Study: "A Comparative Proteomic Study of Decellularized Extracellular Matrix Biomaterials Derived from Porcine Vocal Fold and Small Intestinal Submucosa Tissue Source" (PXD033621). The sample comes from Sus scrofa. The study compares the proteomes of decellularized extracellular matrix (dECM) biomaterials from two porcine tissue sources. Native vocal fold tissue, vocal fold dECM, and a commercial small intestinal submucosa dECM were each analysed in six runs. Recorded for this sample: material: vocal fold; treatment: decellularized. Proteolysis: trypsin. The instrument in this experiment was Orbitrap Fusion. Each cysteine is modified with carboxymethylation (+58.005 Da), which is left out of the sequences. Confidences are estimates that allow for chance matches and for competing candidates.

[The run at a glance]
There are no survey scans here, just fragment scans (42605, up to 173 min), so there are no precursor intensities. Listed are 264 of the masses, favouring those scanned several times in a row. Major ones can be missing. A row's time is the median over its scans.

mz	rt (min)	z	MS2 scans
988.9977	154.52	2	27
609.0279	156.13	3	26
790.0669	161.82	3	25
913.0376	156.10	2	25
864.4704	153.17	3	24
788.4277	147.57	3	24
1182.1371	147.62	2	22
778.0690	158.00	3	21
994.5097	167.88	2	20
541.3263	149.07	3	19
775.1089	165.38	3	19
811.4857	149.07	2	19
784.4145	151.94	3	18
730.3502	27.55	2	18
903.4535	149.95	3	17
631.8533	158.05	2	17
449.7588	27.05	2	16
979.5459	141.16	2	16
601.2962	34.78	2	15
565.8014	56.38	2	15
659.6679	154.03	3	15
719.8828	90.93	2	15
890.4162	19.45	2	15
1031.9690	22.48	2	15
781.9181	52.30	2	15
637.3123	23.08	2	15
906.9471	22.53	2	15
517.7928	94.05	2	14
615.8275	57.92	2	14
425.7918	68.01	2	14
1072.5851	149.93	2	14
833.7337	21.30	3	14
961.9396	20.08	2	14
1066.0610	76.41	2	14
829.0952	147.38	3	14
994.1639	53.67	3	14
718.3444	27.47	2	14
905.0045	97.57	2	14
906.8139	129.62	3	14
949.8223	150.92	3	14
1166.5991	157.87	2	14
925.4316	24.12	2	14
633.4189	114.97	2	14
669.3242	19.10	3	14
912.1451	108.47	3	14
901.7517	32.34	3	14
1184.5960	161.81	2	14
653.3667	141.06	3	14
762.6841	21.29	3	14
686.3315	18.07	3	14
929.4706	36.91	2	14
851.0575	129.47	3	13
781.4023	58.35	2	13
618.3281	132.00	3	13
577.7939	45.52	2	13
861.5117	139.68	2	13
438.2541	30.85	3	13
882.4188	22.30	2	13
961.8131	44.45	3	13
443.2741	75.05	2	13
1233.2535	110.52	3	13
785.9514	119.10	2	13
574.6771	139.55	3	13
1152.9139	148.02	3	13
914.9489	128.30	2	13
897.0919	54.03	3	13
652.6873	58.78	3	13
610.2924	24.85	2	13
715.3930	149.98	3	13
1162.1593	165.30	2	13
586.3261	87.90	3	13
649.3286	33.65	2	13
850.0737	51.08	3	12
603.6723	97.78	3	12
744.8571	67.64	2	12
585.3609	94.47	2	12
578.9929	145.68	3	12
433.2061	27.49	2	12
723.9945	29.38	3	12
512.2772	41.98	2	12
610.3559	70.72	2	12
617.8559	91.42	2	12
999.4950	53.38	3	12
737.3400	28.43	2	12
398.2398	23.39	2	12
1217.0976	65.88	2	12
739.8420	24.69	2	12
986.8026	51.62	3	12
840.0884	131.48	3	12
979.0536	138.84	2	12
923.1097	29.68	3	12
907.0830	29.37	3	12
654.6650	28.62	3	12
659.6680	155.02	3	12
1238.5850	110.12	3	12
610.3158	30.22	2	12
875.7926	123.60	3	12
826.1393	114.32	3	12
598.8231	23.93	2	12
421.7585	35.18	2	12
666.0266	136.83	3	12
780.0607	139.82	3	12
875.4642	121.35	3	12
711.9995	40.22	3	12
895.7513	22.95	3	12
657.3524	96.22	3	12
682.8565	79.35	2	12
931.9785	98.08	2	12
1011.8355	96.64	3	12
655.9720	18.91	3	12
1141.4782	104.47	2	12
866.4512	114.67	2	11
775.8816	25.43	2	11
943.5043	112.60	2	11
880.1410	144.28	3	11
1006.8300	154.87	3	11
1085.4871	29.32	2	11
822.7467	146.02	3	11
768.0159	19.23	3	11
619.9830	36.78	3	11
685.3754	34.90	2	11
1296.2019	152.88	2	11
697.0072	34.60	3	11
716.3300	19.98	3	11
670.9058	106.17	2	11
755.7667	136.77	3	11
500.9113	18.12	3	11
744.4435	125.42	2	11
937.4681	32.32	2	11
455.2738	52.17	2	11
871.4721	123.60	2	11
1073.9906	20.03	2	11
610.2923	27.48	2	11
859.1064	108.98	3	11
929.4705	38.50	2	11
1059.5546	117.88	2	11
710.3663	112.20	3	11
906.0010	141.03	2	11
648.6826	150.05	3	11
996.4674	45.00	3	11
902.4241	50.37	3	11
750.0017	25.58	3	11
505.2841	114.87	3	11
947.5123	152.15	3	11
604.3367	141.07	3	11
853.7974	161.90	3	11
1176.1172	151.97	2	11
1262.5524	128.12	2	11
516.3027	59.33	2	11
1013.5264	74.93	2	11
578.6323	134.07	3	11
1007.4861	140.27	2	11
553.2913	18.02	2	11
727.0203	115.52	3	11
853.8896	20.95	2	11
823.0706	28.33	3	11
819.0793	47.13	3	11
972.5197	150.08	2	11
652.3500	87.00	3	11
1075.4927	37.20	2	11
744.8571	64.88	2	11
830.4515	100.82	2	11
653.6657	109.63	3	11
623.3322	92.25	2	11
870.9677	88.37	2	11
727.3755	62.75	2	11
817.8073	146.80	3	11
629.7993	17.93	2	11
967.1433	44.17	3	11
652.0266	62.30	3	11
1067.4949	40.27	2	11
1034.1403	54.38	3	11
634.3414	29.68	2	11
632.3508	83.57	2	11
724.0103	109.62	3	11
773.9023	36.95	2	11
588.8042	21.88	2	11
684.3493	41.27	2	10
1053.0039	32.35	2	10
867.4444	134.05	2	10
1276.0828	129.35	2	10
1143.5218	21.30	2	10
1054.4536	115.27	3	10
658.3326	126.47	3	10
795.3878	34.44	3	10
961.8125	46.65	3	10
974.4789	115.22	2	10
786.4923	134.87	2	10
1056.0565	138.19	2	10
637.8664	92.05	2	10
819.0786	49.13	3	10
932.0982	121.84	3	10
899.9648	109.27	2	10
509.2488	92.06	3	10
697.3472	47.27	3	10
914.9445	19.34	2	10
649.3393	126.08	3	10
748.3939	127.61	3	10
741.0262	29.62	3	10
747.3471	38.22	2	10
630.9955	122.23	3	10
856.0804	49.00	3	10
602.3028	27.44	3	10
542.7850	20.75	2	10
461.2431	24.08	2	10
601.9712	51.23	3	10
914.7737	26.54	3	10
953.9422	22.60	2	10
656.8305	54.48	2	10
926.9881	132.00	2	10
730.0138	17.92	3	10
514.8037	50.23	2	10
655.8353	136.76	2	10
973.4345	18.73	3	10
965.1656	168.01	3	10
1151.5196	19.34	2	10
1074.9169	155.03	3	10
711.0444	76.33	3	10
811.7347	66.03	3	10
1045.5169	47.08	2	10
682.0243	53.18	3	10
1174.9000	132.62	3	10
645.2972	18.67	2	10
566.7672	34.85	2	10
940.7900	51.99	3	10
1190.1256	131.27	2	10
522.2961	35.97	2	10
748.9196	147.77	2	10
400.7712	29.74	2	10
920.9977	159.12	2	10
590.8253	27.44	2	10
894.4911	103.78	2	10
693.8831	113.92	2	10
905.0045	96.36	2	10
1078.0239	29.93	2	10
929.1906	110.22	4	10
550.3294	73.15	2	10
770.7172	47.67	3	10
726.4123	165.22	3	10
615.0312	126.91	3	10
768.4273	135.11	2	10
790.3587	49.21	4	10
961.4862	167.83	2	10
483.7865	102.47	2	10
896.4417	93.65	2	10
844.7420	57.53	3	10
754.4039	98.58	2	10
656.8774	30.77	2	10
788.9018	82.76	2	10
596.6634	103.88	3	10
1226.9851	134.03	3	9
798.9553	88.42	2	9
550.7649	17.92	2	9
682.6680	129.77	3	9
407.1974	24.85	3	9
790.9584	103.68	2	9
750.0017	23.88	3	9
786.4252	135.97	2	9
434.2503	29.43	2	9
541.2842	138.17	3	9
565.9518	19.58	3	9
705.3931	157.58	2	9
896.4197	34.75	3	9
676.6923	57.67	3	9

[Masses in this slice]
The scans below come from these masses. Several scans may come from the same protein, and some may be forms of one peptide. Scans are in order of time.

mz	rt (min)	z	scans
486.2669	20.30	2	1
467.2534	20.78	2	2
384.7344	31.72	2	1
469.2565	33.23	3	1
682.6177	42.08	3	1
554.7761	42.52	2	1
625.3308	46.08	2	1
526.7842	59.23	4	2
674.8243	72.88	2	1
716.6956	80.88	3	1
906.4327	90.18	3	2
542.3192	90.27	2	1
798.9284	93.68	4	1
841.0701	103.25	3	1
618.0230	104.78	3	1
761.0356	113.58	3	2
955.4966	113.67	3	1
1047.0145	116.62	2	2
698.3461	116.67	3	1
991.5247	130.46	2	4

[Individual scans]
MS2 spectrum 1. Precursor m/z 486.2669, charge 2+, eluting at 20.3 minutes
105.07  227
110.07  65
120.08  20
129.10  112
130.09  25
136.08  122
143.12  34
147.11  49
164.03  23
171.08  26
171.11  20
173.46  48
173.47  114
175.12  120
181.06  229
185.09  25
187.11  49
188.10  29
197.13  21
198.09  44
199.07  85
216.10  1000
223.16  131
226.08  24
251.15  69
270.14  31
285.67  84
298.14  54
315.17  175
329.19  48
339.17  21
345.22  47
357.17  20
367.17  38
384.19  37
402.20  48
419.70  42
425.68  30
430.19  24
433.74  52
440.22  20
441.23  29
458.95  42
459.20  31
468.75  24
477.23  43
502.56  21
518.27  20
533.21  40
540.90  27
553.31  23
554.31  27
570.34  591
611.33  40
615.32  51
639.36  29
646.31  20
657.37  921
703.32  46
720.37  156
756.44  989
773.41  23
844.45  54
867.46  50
Call: SQVSPQGLR
Certainty: very strong, 99%
Protein: Integrin beta (ITGB4, A0A8D0UQH9)
Labelled peaks:
y1 175.12
y3 345.22
y5 570.34
y5^2+ 285.67
y6 657.37
y6^2+ 329.19
y7 756.44
b2 216.10
b3 315.17
b4 402.20
y5-NH3 553.31
y6-H2O 639.36
y8-NH3 867.46
y8-H2O^2+ 433.74
b2-H2O 198.09
b2-NH3 199.07
b3-NH3 298.14
b4-H2O 384.19
a2 188.10
int(GL-CO) 143.12
int(GL) 171.11
int(SP) 185.09
int(VS) 187.11

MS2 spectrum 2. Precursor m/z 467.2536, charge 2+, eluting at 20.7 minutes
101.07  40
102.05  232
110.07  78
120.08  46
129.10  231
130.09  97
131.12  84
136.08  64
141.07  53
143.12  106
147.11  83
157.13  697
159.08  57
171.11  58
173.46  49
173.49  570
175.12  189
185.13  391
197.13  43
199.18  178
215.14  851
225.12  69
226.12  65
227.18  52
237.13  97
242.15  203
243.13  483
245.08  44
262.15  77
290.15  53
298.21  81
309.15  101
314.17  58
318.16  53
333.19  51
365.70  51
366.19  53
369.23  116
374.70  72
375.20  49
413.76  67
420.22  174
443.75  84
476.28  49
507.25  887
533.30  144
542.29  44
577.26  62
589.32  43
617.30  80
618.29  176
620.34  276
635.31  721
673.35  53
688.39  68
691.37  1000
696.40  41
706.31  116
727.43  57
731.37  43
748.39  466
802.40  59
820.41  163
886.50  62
Call: LEASGSLTR
Certainty: very strong, 99%
Protein: Integrin beta (ITGB4, A0A8D0UQH9)
Labelled peaks:
y1 175.12
y4 476.28
y5 533.30
y6 620.34
y7 691.37
y8 820.41
b2 243.13
b3 314.17
y8-H2O 802.40
b2-H2O 225.12
a2 215.14
immonium E 102.05

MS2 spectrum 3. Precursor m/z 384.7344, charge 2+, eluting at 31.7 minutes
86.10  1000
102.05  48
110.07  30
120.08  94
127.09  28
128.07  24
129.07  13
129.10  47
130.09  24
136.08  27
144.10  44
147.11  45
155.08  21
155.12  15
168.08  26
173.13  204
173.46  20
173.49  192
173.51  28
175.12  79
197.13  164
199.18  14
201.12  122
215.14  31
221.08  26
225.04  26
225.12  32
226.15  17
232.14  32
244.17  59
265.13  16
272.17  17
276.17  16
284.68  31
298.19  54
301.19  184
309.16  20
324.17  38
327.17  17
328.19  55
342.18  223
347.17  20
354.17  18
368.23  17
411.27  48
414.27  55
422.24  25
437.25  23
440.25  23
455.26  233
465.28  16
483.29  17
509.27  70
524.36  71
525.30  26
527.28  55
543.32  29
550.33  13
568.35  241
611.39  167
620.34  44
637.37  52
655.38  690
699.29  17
Call: unknown

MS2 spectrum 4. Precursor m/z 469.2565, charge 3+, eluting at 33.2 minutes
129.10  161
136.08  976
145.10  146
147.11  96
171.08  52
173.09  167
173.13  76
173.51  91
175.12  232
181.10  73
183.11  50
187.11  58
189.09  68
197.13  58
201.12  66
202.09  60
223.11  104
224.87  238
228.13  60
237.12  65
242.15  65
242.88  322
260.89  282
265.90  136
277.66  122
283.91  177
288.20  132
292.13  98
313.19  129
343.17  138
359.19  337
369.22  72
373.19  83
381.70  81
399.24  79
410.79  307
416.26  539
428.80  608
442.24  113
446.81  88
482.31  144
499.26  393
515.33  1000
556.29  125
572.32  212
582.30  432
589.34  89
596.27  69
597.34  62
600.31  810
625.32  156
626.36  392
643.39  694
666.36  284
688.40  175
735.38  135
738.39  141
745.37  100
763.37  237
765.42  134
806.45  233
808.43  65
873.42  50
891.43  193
Call: RGEVGTYQVQLR
Certainty: very strong, 99%
Protein: Integrin beta (ITGB4, A0A8D0UQH9)
Labelled peaks:
y1 175.12
y2 288.20
y3 416.26
y4 515.33
y5 643.39
y6 806.45
b3 343.17
b4 442.24
b5 499.26
b6 600.31
b7 763.37
b8 891.43
y3-NH3 399.24
y5-NH3 626.36
b6-H2O 582.30
b7-H2O 745.37
b7-H2O^2+ 373.19
b8-H2O 873.42
a6 572.32
a7 735.38
int(QV) 228.13
int(QL) 242.15
int(YQ) 292.13
immonium Y 136.08

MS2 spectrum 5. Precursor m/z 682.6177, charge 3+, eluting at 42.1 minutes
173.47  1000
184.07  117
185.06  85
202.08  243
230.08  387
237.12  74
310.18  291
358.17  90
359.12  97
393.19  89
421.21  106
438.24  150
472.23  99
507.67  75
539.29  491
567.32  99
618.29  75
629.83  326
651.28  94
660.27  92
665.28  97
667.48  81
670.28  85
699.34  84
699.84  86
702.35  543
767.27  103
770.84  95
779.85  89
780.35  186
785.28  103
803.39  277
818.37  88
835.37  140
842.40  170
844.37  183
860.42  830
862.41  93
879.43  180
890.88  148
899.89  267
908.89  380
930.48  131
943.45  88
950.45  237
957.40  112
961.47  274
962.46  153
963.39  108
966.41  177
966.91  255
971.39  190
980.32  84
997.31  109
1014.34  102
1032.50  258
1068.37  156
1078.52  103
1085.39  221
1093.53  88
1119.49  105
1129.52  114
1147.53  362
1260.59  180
Call: NDEECHLDATGTYTQYK
Certainty: very strong, 99%
Protein: Integrin beta (ITGB4, A0A8D0UQH9)
Labelled peaks:
y2 310.18
y3 438.24
y4 539.29
y5 702.35
y6 803.39
y7 860.42
y8 961.47
y9 1032.50
y10 1147.53
y12^2+ 699.34
y13^2+ 779.85
y14^2+ 844.37
y15^2+ 908.89
y16^2+ 966.41
b2 230.08
b3 359.12
b8 1014.34
b8^2+ 507.67
b9 1085.39
y3-NH3 421.21
y6-H2O^2+ 393.19
y7-H2O 842.40
y8-H2O 943.45
y8-H2O^2+ 472.23
y10-H2O 1129.52
y13-H2O^2+ 770.84
y14-H2O^2+ 835.37
y15-H2O^2+ 899.89
y16-H2O^2+ 957.40
b9-NH3 1068.37
a2 202.08
y12^2+ iso1 699.84
y16^2+ iso1 966.91

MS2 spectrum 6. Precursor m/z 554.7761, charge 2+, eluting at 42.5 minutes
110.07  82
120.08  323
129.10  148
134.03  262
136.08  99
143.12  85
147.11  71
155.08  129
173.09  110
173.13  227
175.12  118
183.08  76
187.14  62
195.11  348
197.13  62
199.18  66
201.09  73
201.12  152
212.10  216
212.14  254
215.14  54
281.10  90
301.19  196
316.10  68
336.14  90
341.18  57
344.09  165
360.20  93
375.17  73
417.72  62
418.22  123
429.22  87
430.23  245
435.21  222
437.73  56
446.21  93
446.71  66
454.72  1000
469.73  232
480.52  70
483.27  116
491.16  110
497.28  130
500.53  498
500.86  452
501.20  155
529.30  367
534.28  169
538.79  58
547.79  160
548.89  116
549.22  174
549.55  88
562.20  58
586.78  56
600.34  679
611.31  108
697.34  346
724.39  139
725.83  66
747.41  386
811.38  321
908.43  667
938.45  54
Call: LSPNYVVCR
Certainty: very strong, 99%
Protein: Carbonic anhydrase-related protein (CA8, A0A8D1MS66)
Labelled peaks:
y1 175.12
y2 336.14
y3 435.21
y4 534.28
y5 697.34
y6 811.38
y7 908.43
y7^2+ 454.72
b2 201.12
y7-NH3^2+ 446.21
a2 173.13
int(PNY) 375.17
immonium Y 136.08

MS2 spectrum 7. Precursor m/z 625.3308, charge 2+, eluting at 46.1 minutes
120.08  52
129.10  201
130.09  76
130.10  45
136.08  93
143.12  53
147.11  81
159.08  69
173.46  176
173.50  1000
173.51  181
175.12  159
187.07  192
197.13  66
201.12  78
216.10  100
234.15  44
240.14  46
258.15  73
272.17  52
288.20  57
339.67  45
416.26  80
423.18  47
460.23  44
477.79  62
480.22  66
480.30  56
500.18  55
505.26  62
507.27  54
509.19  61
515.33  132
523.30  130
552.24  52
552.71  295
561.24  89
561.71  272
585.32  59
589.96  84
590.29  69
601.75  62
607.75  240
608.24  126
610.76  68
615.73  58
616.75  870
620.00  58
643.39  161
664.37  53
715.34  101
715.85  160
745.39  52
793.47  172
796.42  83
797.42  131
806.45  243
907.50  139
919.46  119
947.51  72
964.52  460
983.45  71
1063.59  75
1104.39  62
Against scan 4, the neutral mass is about 156.10 Da lighter. Recurring here: scan 4's y1, y2, y3, y4, y5 and y6. Moved by the same mass: scan 4's b3 to 187.07 (b2 here).
Call: GEVGTYQVQLR
Certainty: very strong, 99%
Protein: Integrin beta (ITGB4, A0A8D0UQH9)
Labelled peaks:
y1 175.12
y2 288.20
y3 416.26
y4 515.33
y5 643.39
y6 806.45
y7 907.50
y8 964.52
y9 1063.59
b2 187.07
y9-H2O^2+ 523.30
a2 159.08
a3 258.15
immonium Y 136.08

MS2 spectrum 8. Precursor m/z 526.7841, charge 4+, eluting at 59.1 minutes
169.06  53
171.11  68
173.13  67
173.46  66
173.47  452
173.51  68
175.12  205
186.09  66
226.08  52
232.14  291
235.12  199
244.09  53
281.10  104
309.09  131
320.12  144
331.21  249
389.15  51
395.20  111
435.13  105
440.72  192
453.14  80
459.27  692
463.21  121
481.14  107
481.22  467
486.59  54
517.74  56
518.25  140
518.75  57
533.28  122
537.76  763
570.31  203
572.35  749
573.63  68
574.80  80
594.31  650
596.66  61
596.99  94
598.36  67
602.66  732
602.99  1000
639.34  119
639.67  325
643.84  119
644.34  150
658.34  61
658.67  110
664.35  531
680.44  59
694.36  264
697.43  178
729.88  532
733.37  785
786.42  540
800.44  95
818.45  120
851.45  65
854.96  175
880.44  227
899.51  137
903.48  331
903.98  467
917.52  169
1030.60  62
Call: LGQPHLATVIIGDRDEVDR
Certainty: very strong, 99%
Protein: Integrin beta (ITGB4, A0A8D0UQH9)
Labelled peaks:
y1 175.12
y4 518.25
y6^2+ 395.20
y8^2+ 481.22
y9^2+ 537.76
y10^2+ 594.31
y11^2+ 643.84
y12^2+ 694.36
y13^2+ 729.88
y14^2+ 786.42
y15^2+ 854.96
y15^3+ 570.31
y16^2+ 903.48
y16^3+ 602.66
y18^3+ 664.35
b2 171.11
b5 533.28
b8 818.45
b9 917.52
b9^2+ 459.27
b10 1030.60
b11^2+ 572.35
b8-H2O 800.44
b9-H2O 899.51
int(GQ) 186.09
int(PH) 235.12
y16^3+ iso1 602.99
y11^2+ iso1 644.34
y16^2+ iso1 903.98

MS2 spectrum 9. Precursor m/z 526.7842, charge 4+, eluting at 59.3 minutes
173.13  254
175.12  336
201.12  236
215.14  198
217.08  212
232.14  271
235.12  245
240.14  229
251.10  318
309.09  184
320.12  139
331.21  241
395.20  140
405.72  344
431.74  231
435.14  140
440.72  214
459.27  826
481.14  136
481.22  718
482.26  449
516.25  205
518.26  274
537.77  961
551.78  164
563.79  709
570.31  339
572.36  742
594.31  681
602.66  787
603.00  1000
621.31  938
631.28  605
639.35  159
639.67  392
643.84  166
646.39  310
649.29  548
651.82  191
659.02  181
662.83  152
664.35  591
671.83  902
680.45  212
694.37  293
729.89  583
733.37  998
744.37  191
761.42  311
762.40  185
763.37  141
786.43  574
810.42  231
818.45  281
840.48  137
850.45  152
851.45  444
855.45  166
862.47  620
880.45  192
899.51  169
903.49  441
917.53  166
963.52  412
Same precursor as scan 8 and at about the same time. Recurring here: that scan's y11^2+, y12^2+, y13^2+, y14^2+, y15^3+, y16^2+, y16^3+ and y18^3+.
Call: LGQPHLATVIIGDRDEVDR
Certainty: very strong, 99%
Protein: Integrin beta (ITGB4, A0A8D0UQH9)
Labelled peaks:
y1 175.12
y4 518.26
y6^2+ 395.20
y8^2+ 481.22
y9^2+ 537.77
y10^2+ 594.31
y11^2+ 643.84
y12^2+ 694.37
y13^2+ 729.89
y14^2+ 786.43
y15^3+ 570.31
y16^2+ 903.49
y16^3+ 602.66
y18^3+ 664.35
b8 818.45
b9 917.53
b9^2+ 459.27
b11^2+ 572.36
b9-H2O 899.51
y16^3+ iso1 603.00

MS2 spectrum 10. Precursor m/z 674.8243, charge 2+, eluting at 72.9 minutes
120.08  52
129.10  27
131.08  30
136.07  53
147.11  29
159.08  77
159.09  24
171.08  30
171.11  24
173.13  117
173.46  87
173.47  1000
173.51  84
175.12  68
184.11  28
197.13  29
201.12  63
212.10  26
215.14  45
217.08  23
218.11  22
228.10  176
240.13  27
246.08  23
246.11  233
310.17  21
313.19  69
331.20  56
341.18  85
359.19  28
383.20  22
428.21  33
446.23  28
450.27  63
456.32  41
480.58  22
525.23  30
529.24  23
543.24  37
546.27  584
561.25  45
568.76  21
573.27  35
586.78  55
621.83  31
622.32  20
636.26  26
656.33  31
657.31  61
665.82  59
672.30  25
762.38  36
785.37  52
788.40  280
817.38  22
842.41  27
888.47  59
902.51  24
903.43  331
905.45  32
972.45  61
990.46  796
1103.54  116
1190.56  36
Call: TGSLSDLEPCLR
Certainty: very strong, 99%
Protein: Integrin beta (ITGB4, A0A8D0UQH9)
Labelled peaks:
y1 175.12
y4 546.27
y6 788.40
y7 903.43
y8 990.46
y9 1103.54
y10 1190.56
b2 159.08
b3 246.11
b4 359.19
b5 446.23
b6 561.25
y4-NH3 529.24
y5-H2O 657.31
y8-H2O 972.45
y10-H2O^2+ 586.78
b3-H2O 228.10
b4-H2O 341.18
b5-H2O 428.21
b6-H2O 543.24
b7-H2O 656.33
b8-H2O 785.37
a2 131.08
a3 218.11
a4 331.20
precursor-H2O^2+ 665.82
int(SL-CO) 173.13
int(SL) 201.12

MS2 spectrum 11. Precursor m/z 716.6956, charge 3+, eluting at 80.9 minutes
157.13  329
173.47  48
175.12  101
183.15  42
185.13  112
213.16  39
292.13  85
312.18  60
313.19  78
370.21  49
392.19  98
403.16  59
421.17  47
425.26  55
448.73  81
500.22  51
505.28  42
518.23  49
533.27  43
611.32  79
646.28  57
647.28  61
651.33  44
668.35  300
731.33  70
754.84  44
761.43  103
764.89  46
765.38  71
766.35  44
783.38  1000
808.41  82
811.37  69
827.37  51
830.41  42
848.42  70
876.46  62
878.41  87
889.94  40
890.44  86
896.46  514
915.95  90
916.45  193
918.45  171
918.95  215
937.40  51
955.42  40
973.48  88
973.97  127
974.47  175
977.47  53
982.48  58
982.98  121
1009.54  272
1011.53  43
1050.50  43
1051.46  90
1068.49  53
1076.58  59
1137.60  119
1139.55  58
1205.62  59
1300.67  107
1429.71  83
Call: ALQGYSVEYQLLN(+0.98)GGELHR
Certainty: very strong, 99%
Protein: Integrin beta (ITGB4, A0A8D0UQH9)
Labelled peaks:
y1 175.12
y2 312.18
y3 425.26
y6 668.35
y7 783.38
y7^2+ 392.19
y8 896.46
y8^2+ 448.73
y9 1009.54
y9^2+ 505.28
y10 1137.60
y11 1300.67
y12 1429.71
y13^2+ 764.89
y14^2+ 808.41
y15^2+ 889.94
y16^2+ 918.45
y17^2+ 982.48
b2 185.13
b3 313.19
b4 370.21
b5 533.27
b8 848.42
y7-NH3 766.35
y17-H2O^2+ 973.48
y17-NH3^2+ 973.97
b8-H2O 830.41
a2 157.13
int(YQ) 292.13
int(EYQ-H2O) 403.16
int(EYQ) 421.17
y16^2+ iso1 918.95
y17-NH3^2+ iso1 974.47
y17^2+ iso1 982.98

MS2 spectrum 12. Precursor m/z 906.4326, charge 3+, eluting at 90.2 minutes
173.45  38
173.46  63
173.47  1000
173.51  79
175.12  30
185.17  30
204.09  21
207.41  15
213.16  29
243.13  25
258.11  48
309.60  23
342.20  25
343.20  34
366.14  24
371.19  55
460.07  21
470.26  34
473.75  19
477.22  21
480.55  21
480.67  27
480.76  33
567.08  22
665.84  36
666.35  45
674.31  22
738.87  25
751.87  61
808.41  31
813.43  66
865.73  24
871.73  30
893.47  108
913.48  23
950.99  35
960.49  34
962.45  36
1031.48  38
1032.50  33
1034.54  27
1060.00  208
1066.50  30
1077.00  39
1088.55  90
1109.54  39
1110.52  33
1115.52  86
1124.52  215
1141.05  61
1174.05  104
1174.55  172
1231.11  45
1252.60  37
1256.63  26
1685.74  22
Call: GAELVEGCDGILGDNFRPTQPLSDR
Certainty: very strong, 99%
Protein: Carbonic anhydrase-related protein (CA8, A0A8D1MS66)
Labelled peaks:
y1 175.12
y8 913.48
y11^2+ 665.84
y13^2+ 751.87
y14^2+ 808.41
y16^2+ 893.47
y17^2+ 950.99
y18^2+ 1031.48
y19^2+ 1060.00
y20^2+ 1124.52
y21^2+ 1174.05
b3 258.11
b4 371.19
b5 470.26
y20-H2O^2+ 1115.52
a4 343.20
int(ELV) 342.20
y11^2+ iso1 666.35
y21^2+ iso1 1174.55

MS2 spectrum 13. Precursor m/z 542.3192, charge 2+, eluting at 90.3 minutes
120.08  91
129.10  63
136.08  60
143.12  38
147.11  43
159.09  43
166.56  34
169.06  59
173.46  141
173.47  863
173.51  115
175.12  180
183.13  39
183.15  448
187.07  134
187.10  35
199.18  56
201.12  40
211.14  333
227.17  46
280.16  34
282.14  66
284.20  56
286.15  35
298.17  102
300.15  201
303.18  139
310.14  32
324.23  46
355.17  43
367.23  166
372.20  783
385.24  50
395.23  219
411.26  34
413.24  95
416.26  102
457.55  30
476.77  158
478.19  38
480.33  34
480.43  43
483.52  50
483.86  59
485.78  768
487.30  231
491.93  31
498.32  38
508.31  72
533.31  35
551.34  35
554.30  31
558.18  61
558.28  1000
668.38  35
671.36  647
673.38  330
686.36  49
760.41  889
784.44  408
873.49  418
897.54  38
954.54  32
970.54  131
Call: LPLSWALGAR
Certainty: very strong, 99%
Protein: Integrin beta (ITGB4, A0A8D0UQH9)
Labelled peaks:
y1 175.12
y3 303.18
y4 416.26
y5 487.30
y6 673.38
y7 760.41
y8 873.49
y9 970.54
y9^2+ 485.78
b2 211.14
b3 324.23
b4 411.26
b6 668.38
y3-NH3 286.15
y7-NH3^2+ 372.20
y9-H2O^2+ 476.77
a2 183.15
precursor-H2O^2+ 533.31
int(LS) 201.12
int(PLS) 298.17
immonium W 159.09

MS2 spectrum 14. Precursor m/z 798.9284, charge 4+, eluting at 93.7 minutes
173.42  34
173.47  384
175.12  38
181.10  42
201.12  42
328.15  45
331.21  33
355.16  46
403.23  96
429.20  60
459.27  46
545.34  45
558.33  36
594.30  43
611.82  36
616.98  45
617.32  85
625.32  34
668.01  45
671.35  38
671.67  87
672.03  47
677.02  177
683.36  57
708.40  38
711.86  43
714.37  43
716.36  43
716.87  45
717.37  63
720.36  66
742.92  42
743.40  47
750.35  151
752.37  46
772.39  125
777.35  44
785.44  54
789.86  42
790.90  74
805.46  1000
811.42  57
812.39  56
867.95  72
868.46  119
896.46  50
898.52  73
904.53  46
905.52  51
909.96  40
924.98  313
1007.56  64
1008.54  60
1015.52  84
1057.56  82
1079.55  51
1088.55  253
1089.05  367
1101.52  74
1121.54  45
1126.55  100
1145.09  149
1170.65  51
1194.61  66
Call: ITNNVQRPGFASHAAGINPTELVPYGLSLR
Certainty: strong, 90%
Protein: Integrin beta (ITGB4, A0A8D0UQH9)
Labelled peaks:
y1 175.12
y5 545.34
y6 708.40
y7 805.46
y7^2+ 403.23
y8 904.53
b13^2+ 711.86
b16^2+ 811.42
b17^2+ 867.95
b18^2+ 924.98
b18^3+ 616.98
b21^2+ 1088.55
b22^2+ 1145.09
b23^2+ 1194.61
b20-NH3^2+ 1015.52
b21-H2O^2+ 1079.55
int(LS) 201.12
int(PTE) 328.15
b17^2+ iso1 868.46
b21^2+ iso1 1089.05

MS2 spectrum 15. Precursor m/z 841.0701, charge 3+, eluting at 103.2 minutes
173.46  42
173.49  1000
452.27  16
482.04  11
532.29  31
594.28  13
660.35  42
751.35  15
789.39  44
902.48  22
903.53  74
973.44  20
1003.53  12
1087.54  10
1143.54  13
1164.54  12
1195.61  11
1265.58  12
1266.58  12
Call: AVPFVEGEDAQITCTIEGAPYPR
Certainty: strong, 90%
Protein: non-specific serine/threonine protein kinase (OBSCN, A0A5G2QZ79)
Labelled peaks:
y4 532.29
y6 660.35
y7 789.39
y8 902.48
y9 1003.53
y10 1164.54
y11 1265.58
b11 1143.54
y11 iso1 1266.58

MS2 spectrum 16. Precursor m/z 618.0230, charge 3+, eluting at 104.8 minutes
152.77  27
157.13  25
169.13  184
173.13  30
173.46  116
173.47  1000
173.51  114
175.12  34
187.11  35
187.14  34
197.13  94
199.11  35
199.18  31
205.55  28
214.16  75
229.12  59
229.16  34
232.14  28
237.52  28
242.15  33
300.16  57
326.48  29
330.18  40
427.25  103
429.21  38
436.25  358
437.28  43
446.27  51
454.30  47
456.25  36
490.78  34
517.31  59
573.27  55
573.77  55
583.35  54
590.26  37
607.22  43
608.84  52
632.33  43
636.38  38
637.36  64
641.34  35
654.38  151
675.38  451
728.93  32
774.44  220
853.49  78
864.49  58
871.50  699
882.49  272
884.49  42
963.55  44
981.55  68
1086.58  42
Call: QLLVEAIDVPVGTATLGR
Certainty: very strong, 99%
Protein: Integrin beta (ITGB4, A0A8D0UQH9)
Labelled peaks:
y1 175.12
y2 232.14
y4 446.27
y5 517.31
y7 675.38
y8 774.44
y9 871.50
y9^2+ 436.25
b2 242.15
b4 454.30
b5 583.35
b6 654.38
b8 882.49
b9 981.55
y9-H2O 853.49
y9-H2O^2+ 427.25
b4-NH3 437.28
b6-H2O 636.38
b6-NH3 637.36
b8-H2O 864.49
b9-H2O 963.55
a2 214.16
int(VP-CO) 169.13
int(VP) 197.13
int(VE) 229.12
int(VEA) 300.16

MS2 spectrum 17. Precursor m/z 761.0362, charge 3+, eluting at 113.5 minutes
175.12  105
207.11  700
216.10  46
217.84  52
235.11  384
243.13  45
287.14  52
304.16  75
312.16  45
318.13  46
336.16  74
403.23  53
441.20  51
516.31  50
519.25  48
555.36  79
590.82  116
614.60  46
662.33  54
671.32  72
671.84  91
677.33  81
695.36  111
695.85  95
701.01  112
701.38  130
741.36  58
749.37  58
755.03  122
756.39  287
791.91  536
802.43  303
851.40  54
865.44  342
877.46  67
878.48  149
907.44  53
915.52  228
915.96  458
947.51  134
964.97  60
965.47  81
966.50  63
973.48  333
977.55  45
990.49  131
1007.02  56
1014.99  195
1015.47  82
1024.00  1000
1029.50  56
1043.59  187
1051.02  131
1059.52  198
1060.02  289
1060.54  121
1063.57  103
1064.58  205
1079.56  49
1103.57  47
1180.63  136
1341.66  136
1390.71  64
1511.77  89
Call: YATDTFAGLCHQLTNALVER
Certainty: very strong, 99%
Protein: COP9 signalosome complex subunit 3 (A0A480PTM7)
Labelled peaks:
y1 175.12
y2 304.16
y3 403.23
y4 516.31
y8 915.52
y9 1043.59
y10 1180.63
y10^2+ 590.82
y11 1341.66
y13 1511.77
y13^2+ 756.39
y14^2+ 791.91
y15^2+ 865.44
y16^2+ 915.96
y17^2+ 973.48
y18^2+ 1024.00
y19^2+ 1059.52
b2 235.11
b3 336.16
y2-NH3 287.14
y11-H2O^2+ 662.33
y16-NH3^2+ 907.44
y17-NH3^2+ 964.97
y18-H2O^2+ 1014.99
a2 207.11
precursor-H2O^3+ 755.03
int(TN) 216.10
y17-NH3^2+ iso1 965.47
y19^2+ iso1 1060.02

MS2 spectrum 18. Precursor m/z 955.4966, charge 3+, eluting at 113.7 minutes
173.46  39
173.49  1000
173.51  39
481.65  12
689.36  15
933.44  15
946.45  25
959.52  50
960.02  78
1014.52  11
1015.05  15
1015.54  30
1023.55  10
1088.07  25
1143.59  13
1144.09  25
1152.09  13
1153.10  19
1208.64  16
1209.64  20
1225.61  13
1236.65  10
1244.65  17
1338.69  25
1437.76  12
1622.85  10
Call: none found

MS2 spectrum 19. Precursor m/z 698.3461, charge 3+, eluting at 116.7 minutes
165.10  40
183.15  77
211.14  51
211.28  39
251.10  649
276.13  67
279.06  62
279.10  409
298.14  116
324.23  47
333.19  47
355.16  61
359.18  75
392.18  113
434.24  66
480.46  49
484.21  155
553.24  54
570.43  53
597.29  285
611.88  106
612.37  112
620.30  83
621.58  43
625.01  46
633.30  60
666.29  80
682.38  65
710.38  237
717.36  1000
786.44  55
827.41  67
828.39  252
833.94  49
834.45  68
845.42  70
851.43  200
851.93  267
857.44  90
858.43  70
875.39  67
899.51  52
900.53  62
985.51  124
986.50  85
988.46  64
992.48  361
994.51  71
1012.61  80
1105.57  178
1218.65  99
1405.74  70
Call: DYIPAEGELLFQPGETWK
Certainty: very strong, 99%
Protein: Integrin beta (ITGB4, A0A8D0UQH9)
Labelled peaks:
y2 333.19
y3 434.24
y5 620.30
y6 717.36
y6^2+ 359.18
y7 845.42
y8 992.48
y9 1105.57
y10 1218.65
y15^2+ 851.43
b2 279.10
b3 392.18
b9 988.46
y7-H2O 827.41
y7-NH3 828.39
a2 251.10
int(IP-CO) 183.15
int(IP) 211.14
int(FQ) 276.13
int(PAE) 298.14
int(PAEG) 355.16
int(PAEGE) 484.21
int(PAEGEL) 597.29
y15^2+ iso1 851.93

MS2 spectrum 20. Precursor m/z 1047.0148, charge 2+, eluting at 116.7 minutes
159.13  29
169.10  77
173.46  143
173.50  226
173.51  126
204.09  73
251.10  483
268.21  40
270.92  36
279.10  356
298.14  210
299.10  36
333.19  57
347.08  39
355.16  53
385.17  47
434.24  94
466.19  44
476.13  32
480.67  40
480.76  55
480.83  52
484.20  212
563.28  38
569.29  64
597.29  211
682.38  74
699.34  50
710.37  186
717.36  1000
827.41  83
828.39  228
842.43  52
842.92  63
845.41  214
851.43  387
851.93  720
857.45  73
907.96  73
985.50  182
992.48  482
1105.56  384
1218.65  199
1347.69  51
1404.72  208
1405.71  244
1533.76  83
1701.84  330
The same neutral mass as scan 19, in a different charge state and at about the same time. The peaks in common include scan 19's y2, y3, y6, y7, y8, y9, y10 and y15^2+.
Call: DYIPAEGELLFQPGETWK
Certainty: very strong, 99%
Protein: Integrin beta (ITGB4, A0A8D0UQH9)
Labelled peaks:
y2 333.19
y3 434.24
y4 563.28
y6 717.36
y7 845.41
y8 992.48
y9 1105.56
y10 1218.65
y11 1347.69
y12 1404.72
y13 1533.76
y15 1701.84
y15^2+ 851.43
y16^2+ 907.96
b2 279.10
y6-H2O 699.34
y7-H2O 827.41
y7-NH3 828.39
y15-H2O^2+ 842.43
a2 251.10
int(PA) 169.10
int(PAE) 298.14
int(PAEG) 355.16
int(PAEGE) 484.20
int(PAEGEL) 597.29
y15-H2O^2+ iso1 842.92
y15^2+ iso1 851.93
y12 iso1 1405.71

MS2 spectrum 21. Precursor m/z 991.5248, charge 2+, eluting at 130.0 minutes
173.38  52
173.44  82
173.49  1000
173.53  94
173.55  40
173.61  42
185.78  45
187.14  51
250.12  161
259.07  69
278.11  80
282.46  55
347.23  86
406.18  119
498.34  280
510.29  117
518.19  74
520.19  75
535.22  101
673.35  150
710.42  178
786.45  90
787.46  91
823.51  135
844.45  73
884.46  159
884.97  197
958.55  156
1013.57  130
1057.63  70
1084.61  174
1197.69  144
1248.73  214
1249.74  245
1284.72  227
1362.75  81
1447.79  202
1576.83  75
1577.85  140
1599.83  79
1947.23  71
Call: TIPCFNPNTLLPDPLLR
Certainty: strong, 90%
Protein: Carbonic anhydrase-related protein (CA8, A0A8D1MS66)
Labelled peaks:
y4 498.34
y6 710.42
y7 823.51
y11 1248.73
y12 1362.75
y15^2+ 884.46
a2 187.14
y15^2+ iso1 884.97
y11 iso1 1249.74
Probable co-eluting peptide: NYQEYSLANIIYYSLK (2+, m/z 991.50): b2 278.11, y3 347.23, y4 510.29, b4 535.22, y5 673.35, y8 1013.57, y9 1084.61, y10 1197.69, y11 1284.72, y12 1447.79, y13 1576.83

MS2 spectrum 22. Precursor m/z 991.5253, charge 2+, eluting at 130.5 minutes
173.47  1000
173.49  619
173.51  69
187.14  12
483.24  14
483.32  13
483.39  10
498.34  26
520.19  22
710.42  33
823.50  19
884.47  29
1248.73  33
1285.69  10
Same precursor as scan 21. Shared peaks include scan 21's y4, y6, y7, y11 and y15^2+.
Call: TIPCFNPNTLLPDPLLR
Certainty: strong, 90%
Protein: Carbonic anhydrase-related protein (CA8, A0A8D1MS66)
Labelled peaks:
y4 498.34
y6 710.42
y7 823.50
y11 1248.73
y15^2+ 884.47
a2 187.14

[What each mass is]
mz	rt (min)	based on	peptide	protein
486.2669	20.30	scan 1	SQVSPQGLR	ITGB4
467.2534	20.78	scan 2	LEASGSLTR	ITGB4
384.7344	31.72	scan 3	unassigned	-
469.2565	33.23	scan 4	RGEVGTYQVQLR	ITGB4
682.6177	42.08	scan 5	NDEECHLDATGTYTQYK	ITGB4
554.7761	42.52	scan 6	LSPNYVVCR	CA8
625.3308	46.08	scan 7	GEVGTYQVQLR	ITGB4
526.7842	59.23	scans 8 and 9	LGQPHLATVIIGDRDEVDR	ITGB4
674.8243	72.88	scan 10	TGSLSDLEPCLR	ITGB4
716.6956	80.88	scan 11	ALQGYSVEYQLLN(+0.98)GGELHR	ITGB4
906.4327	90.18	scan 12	GAELVEGCDGILGDNFRPTQPLSDR	CA8
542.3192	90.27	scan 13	LPLSWALGAR	ITGB4
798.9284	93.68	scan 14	ITNNVQRPGFASHAAGINPTELVPYGLSLR	ITGB4
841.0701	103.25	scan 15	AVPFVEGEDAQITCTIEGAPYPR	OBSCN
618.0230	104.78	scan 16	QLLVEAIDVPVGTATLGR	ITGB4
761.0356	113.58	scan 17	YATDTFAGLCHQLTNALVER	COP9 signalosome complex subunit 3 (A0A480PTM7)
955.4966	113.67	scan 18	unassigned	-
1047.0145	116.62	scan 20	DYIPAEGELLFQPGETWK	ITGB4
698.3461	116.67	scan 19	DYIPAEGELLFQPGETWK	ITGB4
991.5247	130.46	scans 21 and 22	TIPCFNPNTLLPDPLLR	CA8

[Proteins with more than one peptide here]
- Scans 1, 2, 4, 5, 7, 8, 9, 10, 11, 13, 14, 16, 19 and 20: 12 peptides of Integrin beta (ITGB4, A0A8D0UQH9). These scans cover residues 99-107, 284-300, 402-413, 495-506, 795-824, 960-977, 1039-1056, 1093-1111, 1525-1534, 1602-1620 and 1832-1840 of its 1868 residues.
- Scans 6, 12, 21 and 22: 3 peptides of Carbonic anhydrase-related protein (CA8, A0A8D1MS66). These scans cover residues 71-79, 198-214 and 260-284 of its 291 residues.